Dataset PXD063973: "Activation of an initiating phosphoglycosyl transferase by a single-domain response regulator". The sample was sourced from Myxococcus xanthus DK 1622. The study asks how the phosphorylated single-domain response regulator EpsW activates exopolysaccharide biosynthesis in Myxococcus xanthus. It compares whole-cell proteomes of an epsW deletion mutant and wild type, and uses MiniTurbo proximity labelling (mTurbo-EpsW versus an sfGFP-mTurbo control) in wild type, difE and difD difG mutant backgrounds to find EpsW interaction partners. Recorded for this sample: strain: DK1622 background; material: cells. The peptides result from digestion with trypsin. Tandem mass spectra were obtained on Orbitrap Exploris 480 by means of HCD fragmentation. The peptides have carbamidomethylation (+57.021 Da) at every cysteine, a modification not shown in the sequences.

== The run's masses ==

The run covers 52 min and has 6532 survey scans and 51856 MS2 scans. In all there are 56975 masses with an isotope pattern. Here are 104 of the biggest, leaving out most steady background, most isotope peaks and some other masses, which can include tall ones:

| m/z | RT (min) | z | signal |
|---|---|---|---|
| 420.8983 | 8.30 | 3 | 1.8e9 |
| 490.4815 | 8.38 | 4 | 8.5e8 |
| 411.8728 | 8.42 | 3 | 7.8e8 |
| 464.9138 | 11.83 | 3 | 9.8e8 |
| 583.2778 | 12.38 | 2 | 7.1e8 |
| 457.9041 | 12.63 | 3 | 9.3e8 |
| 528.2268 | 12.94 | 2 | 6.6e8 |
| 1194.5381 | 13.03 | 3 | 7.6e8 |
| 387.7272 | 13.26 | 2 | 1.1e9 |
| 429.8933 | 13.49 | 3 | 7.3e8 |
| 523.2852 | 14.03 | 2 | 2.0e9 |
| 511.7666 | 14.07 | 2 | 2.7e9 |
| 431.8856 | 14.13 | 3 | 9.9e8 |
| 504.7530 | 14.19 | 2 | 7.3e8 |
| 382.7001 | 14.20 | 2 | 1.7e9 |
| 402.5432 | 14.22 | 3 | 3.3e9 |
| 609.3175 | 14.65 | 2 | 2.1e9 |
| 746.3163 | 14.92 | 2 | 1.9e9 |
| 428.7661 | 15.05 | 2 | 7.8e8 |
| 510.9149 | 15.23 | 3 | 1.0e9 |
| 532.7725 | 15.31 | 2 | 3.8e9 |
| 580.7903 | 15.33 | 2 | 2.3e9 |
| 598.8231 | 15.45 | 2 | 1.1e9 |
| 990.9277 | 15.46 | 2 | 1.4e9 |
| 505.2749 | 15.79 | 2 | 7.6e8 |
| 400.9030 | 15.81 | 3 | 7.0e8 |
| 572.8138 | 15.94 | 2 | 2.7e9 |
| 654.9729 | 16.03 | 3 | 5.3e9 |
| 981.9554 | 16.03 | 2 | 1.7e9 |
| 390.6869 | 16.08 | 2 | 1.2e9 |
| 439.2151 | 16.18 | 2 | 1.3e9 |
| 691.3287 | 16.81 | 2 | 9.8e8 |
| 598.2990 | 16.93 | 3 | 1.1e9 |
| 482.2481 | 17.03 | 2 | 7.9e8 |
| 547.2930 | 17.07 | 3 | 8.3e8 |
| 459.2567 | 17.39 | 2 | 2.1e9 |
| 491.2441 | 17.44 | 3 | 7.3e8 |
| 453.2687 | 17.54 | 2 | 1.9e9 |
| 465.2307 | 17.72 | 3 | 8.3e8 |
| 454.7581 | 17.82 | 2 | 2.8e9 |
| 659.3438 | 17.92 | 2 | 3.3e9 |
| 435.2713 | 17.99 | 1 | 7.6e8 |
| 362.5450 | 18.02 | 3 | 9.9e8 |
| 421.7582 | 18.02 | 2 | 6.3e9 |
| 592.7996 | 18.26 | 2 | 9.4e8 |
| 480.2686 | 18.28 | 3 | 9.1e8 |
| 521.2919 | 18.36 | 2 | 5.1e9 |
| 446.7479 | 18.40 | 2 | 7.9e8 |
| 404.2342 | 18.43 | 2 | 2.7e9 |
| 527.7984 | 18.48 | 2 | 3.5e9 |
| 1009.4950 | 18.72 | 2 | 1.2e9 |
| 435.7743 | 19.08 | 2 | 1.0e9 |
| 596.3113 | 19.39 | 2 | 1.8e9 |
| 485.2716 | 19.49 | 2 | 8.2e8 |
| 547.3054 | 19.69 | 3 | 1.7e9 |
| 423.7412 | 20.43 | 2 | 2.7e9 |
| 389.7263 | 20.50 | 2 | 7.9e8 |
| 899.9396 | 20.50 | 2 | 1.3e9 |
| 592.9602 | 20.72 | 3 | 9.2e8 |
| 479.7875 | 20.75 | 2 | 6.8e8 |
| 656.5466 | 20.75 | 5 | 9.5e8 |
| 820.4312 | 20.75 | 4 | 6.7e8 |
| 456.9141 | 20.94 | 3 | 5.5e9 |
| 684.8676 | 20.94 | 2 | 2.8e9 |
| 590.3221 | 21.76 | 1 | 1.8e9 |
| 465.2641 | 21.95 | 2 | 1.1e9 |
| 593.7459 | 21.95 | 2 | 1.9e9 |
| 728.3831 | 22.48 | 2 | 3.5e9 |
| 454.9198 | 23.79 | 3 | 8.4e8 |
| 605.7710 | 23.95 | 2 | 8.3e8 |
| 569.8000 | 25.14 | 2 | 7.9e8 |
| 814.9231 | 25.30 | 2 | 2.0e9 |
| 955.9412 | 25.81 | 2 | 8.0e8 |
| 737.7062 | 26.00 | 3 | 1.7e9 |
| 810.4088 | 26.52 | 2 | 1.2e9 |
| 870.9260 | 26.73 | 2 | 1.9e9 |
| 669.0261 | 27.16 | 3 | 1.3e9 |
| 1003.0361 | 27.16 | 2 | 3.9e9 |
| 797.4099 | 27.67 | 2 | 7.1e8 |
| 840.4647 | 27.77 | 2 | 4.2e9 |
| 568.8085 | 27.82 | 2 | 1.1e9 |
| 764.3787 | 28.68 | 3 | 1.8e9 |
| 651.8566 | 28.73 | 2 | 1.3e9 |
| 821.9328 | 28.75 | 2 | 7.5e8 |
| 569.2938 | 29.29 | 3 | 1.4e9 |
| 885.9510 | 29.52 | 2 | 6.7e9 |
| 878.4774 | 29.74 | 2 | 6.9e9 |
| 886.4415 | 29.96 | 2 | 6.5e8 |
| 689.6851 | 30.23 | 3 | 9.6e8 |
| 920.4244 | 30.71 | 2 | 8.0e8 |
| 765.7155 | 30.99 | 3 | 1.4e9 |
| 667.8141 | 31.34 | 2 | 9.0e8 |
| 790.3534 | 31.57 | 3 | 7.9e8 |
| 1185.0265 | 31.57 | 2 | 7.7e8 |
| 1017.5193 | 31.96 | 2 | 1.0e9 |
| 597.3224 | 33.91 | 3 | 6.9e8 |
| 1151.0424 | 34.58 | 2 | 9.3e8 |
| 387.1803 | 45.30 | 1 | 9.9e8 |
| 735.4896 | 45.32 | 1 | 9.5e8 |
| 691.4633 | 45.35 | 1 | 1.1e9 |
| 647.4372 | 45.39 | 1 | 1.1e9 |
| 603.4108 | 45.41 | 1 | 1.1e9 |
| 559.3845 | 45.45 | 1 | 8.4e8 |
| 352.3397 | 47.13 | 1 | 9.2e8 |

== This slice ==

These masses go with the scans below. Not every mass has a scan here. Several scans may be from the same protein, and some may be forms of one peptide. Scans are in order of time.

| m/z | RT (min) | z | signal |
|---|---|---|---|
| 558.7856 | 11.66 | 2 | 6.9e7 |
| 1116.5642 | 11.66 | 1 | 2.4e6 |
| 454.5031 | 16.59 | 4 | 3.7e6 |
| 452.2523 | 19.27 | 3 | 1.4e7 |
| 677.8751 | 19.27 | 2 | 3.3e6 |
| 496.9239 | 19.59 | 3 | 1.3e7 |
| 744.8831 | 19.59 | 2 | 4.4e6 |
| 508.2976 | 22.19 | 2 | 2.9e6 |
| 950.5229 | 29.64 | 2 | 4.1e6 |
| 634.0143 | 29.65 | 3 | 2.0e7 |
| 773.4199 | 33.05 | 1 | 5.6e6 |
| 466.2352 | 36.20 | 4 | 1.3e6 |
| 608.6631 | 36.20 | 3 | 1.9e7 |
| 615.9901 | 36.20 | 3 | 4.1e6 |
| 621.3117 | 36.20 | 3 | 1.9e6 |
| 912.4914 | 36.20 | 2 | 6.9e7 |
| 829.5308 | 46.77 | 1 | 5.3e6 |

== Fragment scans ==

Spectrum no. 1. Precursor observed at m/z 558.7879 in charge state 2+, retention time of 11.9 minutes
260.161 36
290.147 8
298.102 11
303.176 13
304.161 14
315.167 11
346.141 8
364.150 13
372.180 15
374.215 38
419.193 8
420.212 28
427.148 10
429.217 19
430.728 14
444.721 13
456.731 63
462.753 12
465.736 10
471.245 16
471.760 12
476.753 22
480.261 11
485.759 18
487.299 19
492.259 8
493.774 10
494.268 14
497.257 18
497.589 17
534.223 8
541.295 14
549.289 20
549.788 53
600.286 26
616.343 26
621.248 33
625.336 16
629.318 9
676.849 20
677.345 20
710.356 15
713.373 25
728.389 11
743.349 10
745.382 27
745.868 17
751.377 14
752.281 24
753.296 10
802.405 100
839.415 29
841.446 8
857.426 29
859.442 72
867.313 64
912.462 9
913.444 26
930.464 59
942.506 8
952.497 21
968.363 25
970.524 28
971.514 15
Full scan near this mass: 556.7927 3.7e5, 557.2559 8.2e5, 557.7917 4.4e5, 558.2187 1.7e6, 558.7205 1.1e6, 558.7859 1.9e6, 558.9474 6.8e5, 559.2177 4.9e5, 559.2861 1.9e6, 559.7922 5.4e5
Suggested sequence: SVQGEELAQR
Assignment confidence: 99%
Runners-up: none found
Protein: Response regulator (MXAN_0732, Q1DEC5)
Assigned peaks: y7 at 802.405, y8-H2O²⁺ at 456.731, y8 at 930.464, prec-H2O²⁺ at 549.788, y3 at 374.215, y6 at 745.382, y8-NH3 at 913.444, y5 at 616.343, y4 at 487.299, y2 at 303.176, b3 at 315.167, y8²⁺ at 465.736, b7 at 743.349, y8-H2O at 912.462
Probably co-isolated: FTDMSDEDR [z=2] - y2 at 290.147, b3 at 364.150, y5 at 621.248, y7 at 867.313, y8 at 968.363

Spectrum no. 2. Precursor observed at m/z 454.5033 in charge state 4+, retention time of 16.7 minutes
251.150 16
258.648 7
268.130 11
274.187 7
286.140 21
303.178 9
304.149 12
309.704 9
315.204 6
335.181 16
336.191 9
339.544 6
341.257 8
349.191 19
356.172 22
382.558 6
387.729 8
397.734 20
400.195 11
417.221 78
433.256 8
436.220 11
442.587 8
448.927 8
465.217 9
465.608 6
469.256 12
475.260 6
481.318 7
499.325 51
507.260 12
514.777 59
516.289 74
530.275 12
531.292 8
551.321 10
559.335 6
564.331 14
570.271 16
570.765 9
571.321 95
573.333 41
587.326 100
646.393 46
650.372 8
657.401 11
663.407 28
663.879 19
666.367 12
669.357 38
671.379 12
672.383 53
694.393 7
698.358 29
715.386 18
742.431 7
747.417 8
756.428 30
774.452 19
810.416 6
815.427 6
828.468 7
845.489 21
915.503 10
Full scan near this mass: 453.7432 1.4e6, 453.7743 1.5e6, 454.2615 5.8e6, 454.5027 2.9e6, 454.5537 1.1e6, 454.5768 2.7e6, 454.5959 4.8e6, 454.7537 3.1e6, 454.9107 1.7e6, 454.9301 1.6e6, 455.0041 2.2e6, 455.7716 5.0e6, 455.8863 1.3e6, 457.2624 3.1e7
Suggested sequence: AFHLKPRPPTPTPAPTS
Assignment confidence: 90%
Runners-up: none found
Protein: Response regulator (MXAN_0732, Q1DEC5)
Assigned peaks: b12²⁺ at 672.383, b10²⁺ at 573.333, b14²⁺ at 756.428, b3 at 356.172, y3-H2O at 286.140, b10-H2O²⁺ at 564.331, y3 at 304.149, b4 at 469.256, b14-H2O²⁺ at 747.417, b10³⁺ at 382.558
Probably co-isolated: KLVTGFQAVNQR [z=3] - y2 at 303.178, b3 at 341.257, y3 at 417.221, b5 at 499.325, y4 at 516.289, y5 at 587.326, b6 at 646.393, y6 at 715.386, b7 at 774.452, b8 at 845.489

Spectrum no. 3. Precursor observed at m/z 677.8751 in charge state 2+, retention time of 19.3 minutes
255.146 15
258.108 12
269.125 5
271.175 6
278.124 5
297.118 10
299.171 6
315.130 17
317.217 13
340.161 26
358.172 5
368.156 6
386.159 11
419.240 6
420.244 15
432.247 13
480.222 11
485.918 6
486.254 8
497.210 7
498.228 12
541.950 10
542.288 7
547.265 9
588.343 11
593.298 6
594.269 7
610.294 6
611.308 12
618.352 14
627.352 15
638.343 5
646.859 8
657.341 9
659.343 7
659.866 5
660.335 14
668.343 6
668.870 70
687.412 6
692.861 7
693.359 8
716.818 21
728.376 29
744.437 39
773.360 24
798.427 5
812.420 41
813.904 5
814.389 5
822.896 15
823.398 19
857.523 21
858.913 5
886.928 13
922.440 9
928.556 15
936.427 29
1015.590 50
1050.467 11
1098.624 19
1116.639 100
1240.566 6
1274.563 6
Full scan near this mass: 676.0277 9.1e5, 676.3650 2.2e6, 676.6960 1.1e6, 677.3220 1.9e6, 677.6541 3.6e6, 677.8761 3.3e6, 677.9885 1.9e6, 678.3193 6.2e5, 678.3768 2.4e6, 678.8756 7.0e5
Suggested sequence: THTSALGVSNLVR
Assignment confidence: 99%
Runners-up: none found
Protein: Response regulator (MXAN_0732, Q1DEC5)
Assigned peaks: y11 at 1116.639, prec-H2O²⁺ at 668.870, y10 at 1015.590, y7 at 744.437, b3 at 340.161, y8 at 857.523, y11-H2O at 1098.624, y12²⁺ at 627.352, y9 at 928.556, y12-H2O²⁺ at 618.352, b6 at 611.308, b5 at 498.228, b5-H2O at 480.222, y5 at 588.343, b7 at 668.343, b6-H2O at 593.298, y6 at 687.412, internal-GVSN at 358.172

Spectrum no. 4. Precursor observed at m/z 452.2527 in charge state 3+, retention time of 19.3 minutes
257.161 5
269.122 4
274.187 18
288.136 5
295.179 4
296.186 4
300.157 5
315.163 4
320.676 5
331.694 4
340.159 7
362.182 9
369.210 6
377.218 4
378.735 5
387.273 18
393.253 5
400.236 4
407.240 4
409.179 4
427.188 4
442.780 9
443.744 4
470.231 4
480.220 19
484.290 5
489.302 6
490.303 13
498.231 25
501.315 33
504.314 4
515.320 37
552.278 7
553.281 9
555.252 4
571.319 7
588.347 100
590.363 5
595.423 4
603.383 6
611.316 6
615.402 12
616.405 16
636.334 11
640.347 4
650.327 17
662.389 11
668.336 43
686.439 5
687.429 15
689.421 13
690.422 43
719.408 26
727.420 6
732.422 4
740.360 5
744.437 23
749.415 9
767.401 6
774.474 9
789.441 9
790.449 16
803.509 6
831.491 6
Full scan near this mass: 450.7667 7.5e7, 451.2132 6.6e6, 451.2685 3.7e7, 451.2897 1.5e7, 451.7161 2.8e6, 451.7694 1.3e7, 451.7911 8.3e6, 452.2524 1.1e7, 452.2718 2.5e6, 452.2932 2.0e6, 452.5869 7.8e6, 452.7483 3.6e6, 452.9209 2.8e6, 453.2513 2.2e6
Same neutral mass as scan 3, at another charge and at about the same time. Recurring here: that scan's b3, b5, b6, b7, y5 and y7.
Suggested sequence: THTSALGVSNLVR
Assignment confidence: 99%
Runners-up: none found
Protein: Response regulator (MXAN_0732, Q1DEC5)
Assigned peaks: y5 at 588.347, b7 at 668.336, y4 at 501.315, b5 at 498.231, y7 at 744.437, b5-H2O at 480.220, y3 at 387.273, y2 at 274.187, b7-H2O at 650.327, y5-NH3 at 571.319, b3 at 340.159, b6 at 611.316, b8 at 767.401, y4-NH3 at 484.290, y2-NH3 at 257.161, b4-H2O at 409.179, internal-SNL at 315.163

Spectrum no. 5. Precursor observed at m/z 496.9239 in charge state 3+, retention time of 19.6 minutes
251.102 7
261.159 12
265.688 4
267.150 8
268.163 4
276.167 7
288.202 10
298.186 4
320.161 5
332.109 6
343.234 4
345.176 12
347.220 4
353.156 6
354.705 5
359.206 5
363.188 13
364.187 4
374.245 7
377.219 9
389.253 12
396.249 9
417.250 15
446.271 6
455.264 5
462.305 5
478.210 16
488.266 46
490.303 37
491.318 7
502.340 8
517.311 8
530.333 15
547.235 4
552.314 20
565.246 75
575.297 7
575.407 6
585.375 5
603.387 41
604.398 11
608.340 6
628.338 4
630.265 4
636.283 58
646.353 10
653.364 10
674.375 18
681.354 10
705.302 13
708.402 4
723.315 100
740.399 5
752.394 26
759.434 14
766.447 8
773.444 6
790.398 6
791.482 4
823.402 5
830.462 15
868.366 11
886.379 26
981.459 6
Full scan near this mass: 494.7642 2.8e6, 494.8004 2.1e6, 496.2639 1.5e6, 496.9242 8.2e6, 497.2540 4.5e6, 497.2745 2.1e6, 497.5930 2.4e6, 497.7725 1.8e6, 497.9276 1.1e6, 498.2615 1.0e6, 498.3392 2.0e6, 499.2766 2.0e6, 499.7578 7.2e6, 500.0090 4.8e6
Suggested sequence: TKFILYSASDESK
Assignment confidence: 99%
Runners-up: none found
Protein: Response regulator (MXAN_0732, Q1DEC5)
Assigned peaks: y7 at 723.315, y5 at 565.246, y6 at 636.283, b5 at 603.387, b4 at 490.303, y8 at 886.379, y4 at 478.210, y3 at 363.188, y7-H2O at 705.302, internal-FI at 261.159, y3-H2O at 345.176, internal-KFI at 389.253, y8-H2O at 868.366, b3 at 377.219, b6 at 766.447, internal-KFIL at 502.340, internal-FIL at 374.245, internal-YS at 251.102, internal-SDE at 332.109, y9-H2O at 981.459, y7-H2O²⁺ at 353.156, a4 at 462.305, b5-H2O at 585.375, b3-H2O at 359.206, y5-H2O at 547.235, internal-LYS at 364.187
Probably co-isolated: YGVVELDAK [z=2] - b3 at 320.161, y6 at 674.375, y7 at 773.444, y8 at 830.462

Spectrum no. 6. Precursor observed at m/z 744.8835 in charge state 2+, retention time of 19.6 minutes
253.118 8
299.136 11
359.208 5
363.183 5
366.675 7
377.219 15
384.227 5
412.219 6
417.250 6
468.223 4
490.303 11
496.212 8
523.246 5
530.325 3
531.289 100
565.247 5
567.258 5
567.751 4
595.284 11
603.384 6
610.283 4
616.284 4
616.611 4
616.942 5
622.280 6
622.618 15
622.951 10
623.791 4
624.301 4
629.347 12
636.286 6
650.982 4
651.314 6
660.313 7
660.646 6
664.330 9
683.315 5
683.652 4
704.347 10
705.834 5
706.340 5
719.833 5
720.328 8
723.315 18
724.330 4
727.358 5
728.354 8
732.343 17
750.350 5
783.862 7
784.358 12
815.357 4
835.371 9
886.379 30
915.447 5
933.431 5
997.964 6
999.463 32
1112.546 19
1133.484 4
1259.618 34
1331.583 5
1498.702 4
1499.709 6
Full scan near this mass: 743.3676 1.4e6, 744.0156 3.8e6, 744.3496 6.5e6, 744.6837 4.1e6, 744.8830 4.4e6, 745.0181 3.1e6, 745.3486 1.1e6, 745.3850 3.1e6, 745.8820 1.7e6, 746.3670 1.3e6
The same neutral mass as scan 5, at another charge and at about the same time. Shared peaks include that scan's b3, b4, b5, y5, y6, y7 and y8.
Suggested sequence: TKFILYSASDESK
Assignment confidence: 99%
Runners-up: none found
Protein: Response regulator (MXAN_0732, Q1DEC5)
Assigned peaks: y11 at 1259.618, y9 at 999.463, y8 at 886.379, y10 at 1112.546, y7 at 723.315, b3 at 377.219, b4 at 490.303, y6 at 636.286, b5 at 603.384, y5 at 565.247, b3-H2O at 359.208

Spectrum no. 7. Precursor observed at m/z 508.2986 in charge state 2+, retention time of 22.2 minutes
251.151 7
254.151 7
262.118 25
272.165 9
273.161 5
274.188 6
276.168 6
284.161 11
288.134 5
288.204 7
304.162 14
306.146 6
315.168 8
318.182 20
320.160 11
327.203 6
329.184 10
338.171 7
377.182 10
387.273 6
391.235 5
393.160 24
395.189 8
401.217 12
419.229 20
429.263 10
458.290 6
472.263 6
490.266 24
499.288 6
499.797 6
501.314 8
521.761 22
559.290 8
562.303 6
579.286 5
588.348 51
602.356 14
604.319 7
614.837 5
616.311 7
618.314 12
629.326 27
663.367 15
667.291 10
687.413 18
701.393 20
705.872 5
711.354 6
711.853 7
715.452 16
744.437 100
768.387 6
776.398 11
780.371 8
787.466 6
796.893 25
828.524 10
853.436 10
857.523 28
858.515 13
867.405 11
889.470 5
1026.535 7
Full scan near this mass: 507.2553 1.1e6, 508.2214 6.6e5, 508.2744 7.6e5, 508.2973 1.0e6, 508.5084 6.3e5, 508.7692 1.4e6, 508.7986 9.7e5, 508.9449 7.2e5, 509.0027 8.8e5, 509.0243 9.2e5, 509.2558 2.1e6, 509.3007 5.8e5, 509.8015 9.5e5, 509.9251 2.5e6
Against scan 3, this peptide measures about 339.15 Da lighter. The peaks in common include that scan's y5, y6, y7 and y8. Shifted by that mass: that scan's b7 to 329.184 (b4 here).
Suggested sequence: SALGVSNLVR
Assignment confidence: 99%
Runners-up: none found
Protein: Response regulator (MXAN_0732, Q1DEC5)
Assigned peaks: y7 at 744.437, y5 at 588.348, y8 at 857.523, b7 at 629.326, y6 at 687.413, y8²⁺ at 429.263, b4 at 329.184, b3 at 272.165, internal-SNL at 315.168, y4 at 501.314, b3-H2O at 254.151, internal-NLV at 327.203, prec-H2O²⁺ at 499.288, y3 at 387.273, y2 at 274.188

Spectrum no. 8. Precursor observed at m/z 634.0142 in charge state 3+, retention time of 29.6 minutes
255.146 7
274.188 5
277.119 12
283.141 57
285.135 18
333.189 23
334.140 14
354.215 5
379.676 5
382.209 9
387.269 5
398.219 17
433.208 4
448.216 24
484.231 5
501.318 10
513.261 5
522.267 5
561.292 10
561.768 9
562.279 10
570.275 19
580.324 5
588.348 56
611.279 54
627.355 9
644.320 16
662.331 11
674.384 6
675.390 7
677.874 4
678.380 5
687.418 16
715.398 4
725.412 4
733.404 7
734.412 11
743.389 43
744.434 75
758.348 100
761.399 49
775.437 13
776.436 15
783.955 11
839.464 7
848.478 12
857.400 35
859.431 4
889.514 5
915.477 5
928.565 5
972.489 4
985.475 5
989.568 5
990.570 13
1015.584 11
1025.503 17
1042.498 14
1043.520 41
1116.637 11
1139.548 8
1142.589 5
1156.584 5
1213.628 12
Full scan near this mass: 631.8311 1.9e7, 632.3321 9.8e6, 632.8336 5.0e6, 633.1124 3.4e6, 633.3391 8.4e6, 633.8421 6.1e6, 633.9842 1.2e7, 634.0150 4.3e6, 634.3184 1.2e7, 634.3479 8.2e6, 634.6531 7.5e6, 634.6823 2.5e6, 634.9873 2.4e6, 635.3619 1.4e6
Compared with scan 4, this peptide measures about 545.28 Da heavier. Shared peaks include scan 4's y2, y3, y4, y5 and y7. Moved by the same mass: scan 4's b5 to 1043.520 (b10 here), b6 to 1156.584 (b11 here), b7 to 1213.628 (b12 here).
Suggested sequence: GFEVLTHTSALGVSNLVR
Assignment confidence: 99%
Runners-up: none found
Protein: Response regulator (MXAN_0732, Q1DEC5)
Assigned peaks: y7 at 744.434, y5 at 588.348, b10 at 1043.520, b10-H2O at 1025.503, y6 at 687.418, b3 at 334.140, y15-NH3²⁺ at 775.437, y16²⁺ at 848.478, b12 at 1213.628, y15²⁺ at 783.955, y10 at 1015.584, y11 at 1116.637, y14²⁺ at 734.412, y4 at 501.318, y12²⁺ at 627.355, y16-H2O²⁺ at 839.464, y9 at 928.565, b10²⁺ at 522.267, y13²⁺ iso1 at 678.380, y2 at 274.188, b10-H2O²⁺ at 513.261, b11 at 1156.584, y3 at 387.269, b9 at 972.489, y13²⁺ at 677.874, y14-H2O²⁺ at 725.412, b4 at 433.208

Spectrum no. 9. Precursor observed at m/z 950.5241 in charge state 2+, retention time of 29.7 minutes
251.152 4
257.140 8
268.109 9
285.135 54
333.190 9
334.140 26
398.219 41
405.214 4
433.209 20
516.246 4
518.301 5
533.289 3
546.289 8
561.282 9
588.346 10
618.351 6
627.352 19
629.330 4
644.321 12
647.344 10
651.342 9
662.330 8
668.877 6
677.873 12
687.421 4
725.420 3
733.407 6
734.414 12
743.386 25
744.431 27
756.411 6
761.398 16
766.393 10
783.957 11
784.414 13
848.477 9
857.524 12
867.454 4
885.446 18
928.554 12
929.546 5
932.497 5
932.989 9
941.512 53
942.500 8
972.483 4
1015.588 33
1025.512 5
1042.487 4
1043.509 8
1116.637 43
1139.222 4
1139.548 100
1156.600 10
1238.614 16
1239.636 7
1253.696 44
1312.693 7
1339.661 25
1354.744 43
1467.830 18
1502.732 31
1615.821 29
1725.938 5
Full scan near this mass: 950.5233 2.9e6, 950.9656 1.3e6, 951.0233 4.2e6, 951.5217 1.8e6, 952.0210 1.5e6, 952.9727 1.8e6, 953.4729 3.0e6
Same neutral mass as scan 8, in a different charge state and at about the same time. Shared peaks include scan 8's y9, y10, y11, y12²⁺, y13²⁺, y14²⁺, y15²⁺ and y16²⁺.
Suggested sequence: GFEVLTHTSALGVSNLVR
Assignment confidence: 90%
Runners-up: none found
Protein: Response regulator (MXAN_0732, Q1DEC5)
Assigned peaks: prec-H2O²⁺ at 941.512, y12 at 1253.696, y11 at 1116.637, y13 at 1354.744, y10 at 1015.588, y7 at 744.431, b3 at 334.140, b4 at 433.209, y12²⁺ at 627.352, b8 at 885.446, y14 at 1467.830, b7 at 784.414, y13²⁺ at 677.873, y9 at 928.554, y14²⁺ at 734.414, y8 at 857.524, y15²⁺ at 783.957, b11 at 1156.600, y5 at 588.346, b7-H2O at 766.393, b6 at 647.344, y16²⁺ at 848.477, b10 at 1043.509, b5 at 546.289, b13 at 1312.693, y13-H2O²⁺ at 668.877, y12-H2O²⁺ at 618.351, b10-H2O at 1025.512, b17 at 1725.938, a5 at 518.301, a4 at 405.214, y6 at 687.421, b6-H2O at 629.330, b9 at 972.483, y14-H2O²⁺ at 725.420

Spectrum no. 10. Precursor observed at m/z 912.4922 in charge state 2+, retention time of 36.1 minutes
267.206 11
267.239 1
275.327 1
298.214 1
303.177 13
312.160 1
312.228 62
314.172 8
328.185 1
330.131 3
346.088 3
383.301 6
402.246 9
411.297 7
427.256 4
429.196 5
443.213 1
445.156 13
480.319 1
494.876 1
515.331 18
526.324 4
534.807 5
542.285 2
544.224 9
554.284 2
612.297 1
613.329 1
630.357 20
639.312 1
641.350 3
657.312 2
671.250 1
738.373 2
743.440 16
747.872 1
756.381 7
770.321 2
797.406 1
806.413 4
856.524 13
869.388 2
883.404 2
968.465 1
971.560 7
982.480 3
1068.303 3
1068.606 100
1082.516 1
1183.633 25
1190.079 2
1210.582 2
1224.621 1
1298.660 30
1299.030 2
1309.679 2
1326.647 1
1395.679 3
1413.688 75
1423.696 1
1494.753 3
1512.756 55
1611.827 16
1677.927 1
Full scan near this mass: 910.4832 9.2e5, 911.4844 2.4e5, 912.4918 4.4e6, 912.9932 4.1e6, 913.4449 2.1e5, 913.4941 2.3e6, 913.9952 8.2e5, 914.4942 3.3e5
Suggested sequence: VLVVDDDPDLLDLVQR
Assignment confidence: 99%
Runners-up: none found
Protein: Response regulator (MXAN_0732, Q1DEC5)
Assigned peaks: y9 at 1068.606, y12 at 1413.688, b3 at 312.228, y13 at 1512.756, y11 at 1298.660, y10 at 1183.633, y5 at 630.357, y4 at 515.331, y6 at 743.440, y14 at 1611.827, internal-VDDD at 445.156, y7 at 856.524, y2 at 303.177, y3 at 402.246, internal-VVD at 314.172, b4 at 411.297, y8 at 971.560, b7 at 756.381, a4 at 383.301, internal-VVDD at 429.196, y9²⁺ at 534.807, b5 at 526.324, y14²⁺ at 806.413, internal-LVVD at 427.256, y13-H2O at 1494.753, internal-VDD at 330.131, internal-DDD at 346.088, y12-H2O at 1395.679, b6 at 641.350, internal-PDLLD at 554.284, b7-H2O at 738.373, b9 at 968.465, y14-H2O²⁺ at 797.406, internal-DLV at 328.185, y13-H2O²⁺ at 747.872, y5-NH3 at 613.329

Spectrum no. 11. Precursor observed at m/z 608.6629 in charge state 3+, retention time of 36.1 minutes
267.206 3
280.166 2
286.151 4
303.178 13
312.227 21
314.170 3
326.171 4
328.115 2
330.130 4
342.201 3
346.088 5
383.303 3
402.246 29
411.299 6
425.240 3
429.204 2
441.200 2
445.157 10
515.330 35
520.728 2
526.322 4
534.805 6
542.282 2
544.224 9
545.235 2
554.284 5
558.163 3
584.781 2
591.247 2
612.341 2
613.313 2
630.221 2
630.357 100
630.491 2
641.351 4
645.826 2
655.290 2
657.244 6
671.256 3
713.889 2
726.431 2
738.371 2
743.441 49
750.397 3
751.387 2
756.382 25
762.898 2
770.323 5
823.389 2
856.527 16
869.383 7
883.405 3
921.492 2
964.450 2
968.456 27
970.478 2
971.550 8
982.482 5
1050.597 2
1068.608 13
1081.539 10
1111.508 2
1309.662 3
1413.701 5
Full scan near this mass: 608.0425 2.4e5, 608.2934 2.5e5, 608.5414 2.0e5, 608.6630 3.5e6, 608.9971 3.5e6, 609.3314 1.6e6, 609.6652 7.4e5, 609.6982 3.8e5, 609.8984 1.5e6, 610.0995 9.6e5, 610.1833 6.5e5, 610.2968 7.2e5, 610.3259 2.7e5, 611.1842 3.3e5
Same neutral mass as scan 10, in a different charge state and at about the same time. Recurring here: that scan's y4, y5, y6, y7, y8, y9, y9²⁺ and y12.
Suggested sequence: VLVVDDDPDLLDLVQR
Assignment confidence: 99%
Runners-up: none found
Protein: Response regulator (MXAN_0732, Q1DEC5)
Assigned peaks: y5 at 630.357, y6 at 743.441, y4 at 515.330, y3 at 402.246, b9 at 968.456, b7 at 756.382, b3 at 312.227, y7 at 856.527, y2 at 303.178, y9 at 1068.608, internal-VDDD at 445.157, b10 at 1081.539, y8 at 971.550, y9²⁺ at 534.805, b4 at 411.299, internal-DDD at 346.088, y12 at 1413.701, internal-PDLLD at 554.284, b6 at 641.351, b5 at 526.322, y2-NH3 at 286.151, internal-PDL at 326.171, internal-VDD at 330.130, internal-VVD at 314.170, internal-DLL at 342.201, b12 at 1309.662, a4 at 383.303, b7-H2O at 738.371, internal-DDP at 328.115, internal-DPDL at 441.200, y9-H2O at 1050.597, y5-H2O at 612.341

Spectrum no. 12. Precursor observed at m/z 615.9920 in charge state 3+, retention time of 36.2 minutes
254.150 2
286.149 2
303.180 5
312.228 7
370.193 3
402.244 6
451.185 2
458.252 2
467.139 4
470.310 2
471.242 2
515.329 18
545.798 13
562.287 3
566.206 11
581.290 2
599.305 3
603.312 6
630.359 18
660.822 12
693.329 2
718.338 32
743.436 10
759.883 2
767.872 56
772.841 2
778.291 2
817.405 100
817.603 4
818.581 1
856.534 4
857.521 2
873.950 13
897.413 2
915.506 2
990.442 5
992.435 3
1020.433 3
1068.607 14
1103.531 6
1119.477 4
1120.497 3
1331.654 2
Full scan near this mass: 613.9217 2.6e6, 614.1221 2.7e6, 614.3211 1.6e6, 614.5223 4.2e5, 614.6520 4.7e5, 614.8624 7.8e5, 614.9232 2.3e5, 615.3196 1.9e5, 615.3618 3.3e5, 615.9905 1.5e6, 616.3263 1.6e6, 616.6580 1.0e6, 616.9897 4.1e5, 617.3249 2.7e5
Compared with scan 10, this peptide measures about 21.98 Da heavier. Shared peaks include that scan's b3, y2, y3, y4, y5, y6, y7 and y9. Shifted by that mass, divided by the ion's charge: that scan's b9 to 990.442, y14²⁺ to 817.405.
Suggested sequence: VLVVDDDPDLLDLVQR, carrying a sodium ion in place of a proton (+21.982 Da) at an undetermined site
Assignment confidence: 90%
Runners-up: none found
Protein: Response regulator (MXAN_0732, Q1DEC5)
Assigned peaks: y14²⁺ at 817.405, y13²⁺ at 767.872, y12²⁺ at 718.338, y5 at 630.359, y4 at 515.329, y9 at 1068.607, y15²⁺ at 873.950, y11²⁺ at 660.822, y6 at 743.436, b3 at 312.228, y10²⁺ at 603.312, b10 at 1103.531, y3 at 402.244, b9 at 990.442, y2 at 303.180, internal-VDDD[Cation:Na] at 467.139, y7 at 856.534, b12 at 1331.654, y2-NH3 at 286.149

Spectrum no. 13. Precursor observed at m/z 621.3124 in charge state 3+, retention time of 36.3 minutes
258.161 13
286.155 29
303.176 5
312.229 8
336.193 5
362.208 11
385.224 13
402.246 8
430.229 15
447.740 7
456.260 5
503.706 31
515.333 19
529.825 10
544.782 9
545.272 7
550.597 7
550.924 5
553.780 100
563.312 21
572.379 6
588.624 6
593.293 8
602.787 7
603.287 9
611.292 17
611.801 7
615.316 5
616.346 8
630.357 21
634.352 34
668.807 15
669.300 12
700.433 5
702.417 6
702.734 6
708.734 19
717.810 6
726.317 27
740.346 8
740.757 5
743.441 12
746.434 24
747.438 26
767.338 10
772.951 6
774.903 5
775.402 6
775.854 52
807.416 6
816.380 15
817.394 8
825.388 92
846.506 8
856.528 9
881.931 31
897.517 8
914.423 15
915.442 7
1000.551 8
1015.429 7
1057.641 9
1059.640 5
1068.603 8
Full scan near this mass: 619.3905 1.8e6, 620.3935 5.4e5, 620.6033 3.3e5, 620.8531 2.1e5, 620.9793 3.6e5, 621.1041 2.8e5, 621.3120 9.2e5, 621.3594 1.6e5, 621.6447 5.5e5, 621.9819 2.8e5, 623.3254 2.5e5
Compared with scan 10, the neutral mass is about 37.95 Da heavier. Recurring here: scan 10's b3, y2, y3, y4, y5, y6, y7 and y9. Shifted by that mass, divided by the ion's charge: that scan's y14²⁺ to 825.388.
Suggested sequence: VLVVDDDPDLLDLVQR, carrying a calcium ion in place of two protons (+37.947 Da) at an undetermined site
Assignment confidence: 90%
Runners-up: none found
Protein: Response regulator (MXAN_0732, Q1DEC5)
Assigned peaks: y14²⁺ at 825.388, y13²⁺ at 775.854, y15²⁺ at 881.931, y2-NH3 at 286.155, y12²⁺ at 726.317, y5 at 630.357, y4 at 515.333, y10²⁺ at 611.292, y11²⁺ at 668.807, y14-H2O²⁺ at 816.380, y3-NH3 at 385.224, y6 at 743.441, y13-NH3²⁺ at 767.338, y7 at 856.528, y9 at 1068.603, y3 at 402.246, b3 at 312.229, y14³⁺ at 550.597, y12-NH3²⁺ at 717.810, y2 at 303.176

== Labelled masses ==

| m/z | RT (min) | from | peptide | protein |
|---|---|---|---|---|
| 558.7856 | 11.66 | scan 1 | SVQGEELAQR | Response regulator (Q1DEC5) |
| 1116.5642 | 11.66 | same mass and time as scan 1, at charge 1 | SVQGEELAQR | Response regulator (Q1DEC5) |
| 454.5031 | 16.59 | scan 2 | AFHLKPRPPTPTPAPTS | Response regulator (Q1DEC5) |
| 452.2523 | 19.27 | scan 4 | THTSALGVSNLVR | Response regulator (Q1DEC5) |
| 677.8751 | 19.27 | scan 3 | THTSALGVSNLVR | Response regulator (Q1DEC5) |
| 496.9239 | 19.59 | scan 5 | TKFILYSASDESK | Response regulator (Q1DEC5) |
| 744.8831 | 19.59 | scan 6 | TKFILYSASDESK | Response regulator (Q1DEC5) |
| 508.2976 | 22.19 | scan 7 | SALGVSNLVR | Response regulator (Q1DEC5) |
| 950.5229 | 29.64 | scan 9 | GFEVLTHTSALGVSNLVR | Response regulator (Q1DEC5) |
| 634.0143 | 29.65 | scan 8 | GFEVLTHTSALGVSNLVR | Response regulator (Q1DEC5) |
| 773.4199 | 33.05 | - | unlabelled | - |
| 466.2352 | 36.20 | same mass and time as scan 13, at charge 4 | VLVVDDDPDLLDLVQR with a calcium ion in place of two protons (+37.947 Da) (unlocalised) | Response regulator (Q1DEC5) |
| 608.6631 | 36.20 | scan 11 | VLVVDDDPDLLDLVQR | Response regulator (Q1DEC5) |
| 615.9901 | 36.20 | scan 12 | VLVVDDDPDLLDLVQR, carrying a sodium ion in place of a proton (+21.982 Da) at an undetermined site | Response regulator (Q1DEC5) |
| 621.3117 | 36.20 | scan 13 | VLVVDDDPDLLDLVQR + a calcium ion in place of two protons (+37.947 Da) (site open) | Response regulator (Q1DEC5) |
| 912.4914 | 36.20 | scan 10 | VLVVDDDPDLLDLVQR | Response regulator (Q1DEC5) |
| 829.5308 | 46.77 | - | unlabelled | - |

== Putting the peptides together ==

- Scans 1, 2, 3, 4, 5, 6, 7, 8, 9, 10, 11, 12 and 13: 7 peptides of Response regulator (MXAN_0732, Q1DEC5). These scans cover residues 8-23, 29-46, 79-91, 108-117 and 120-136 of its 136 residues.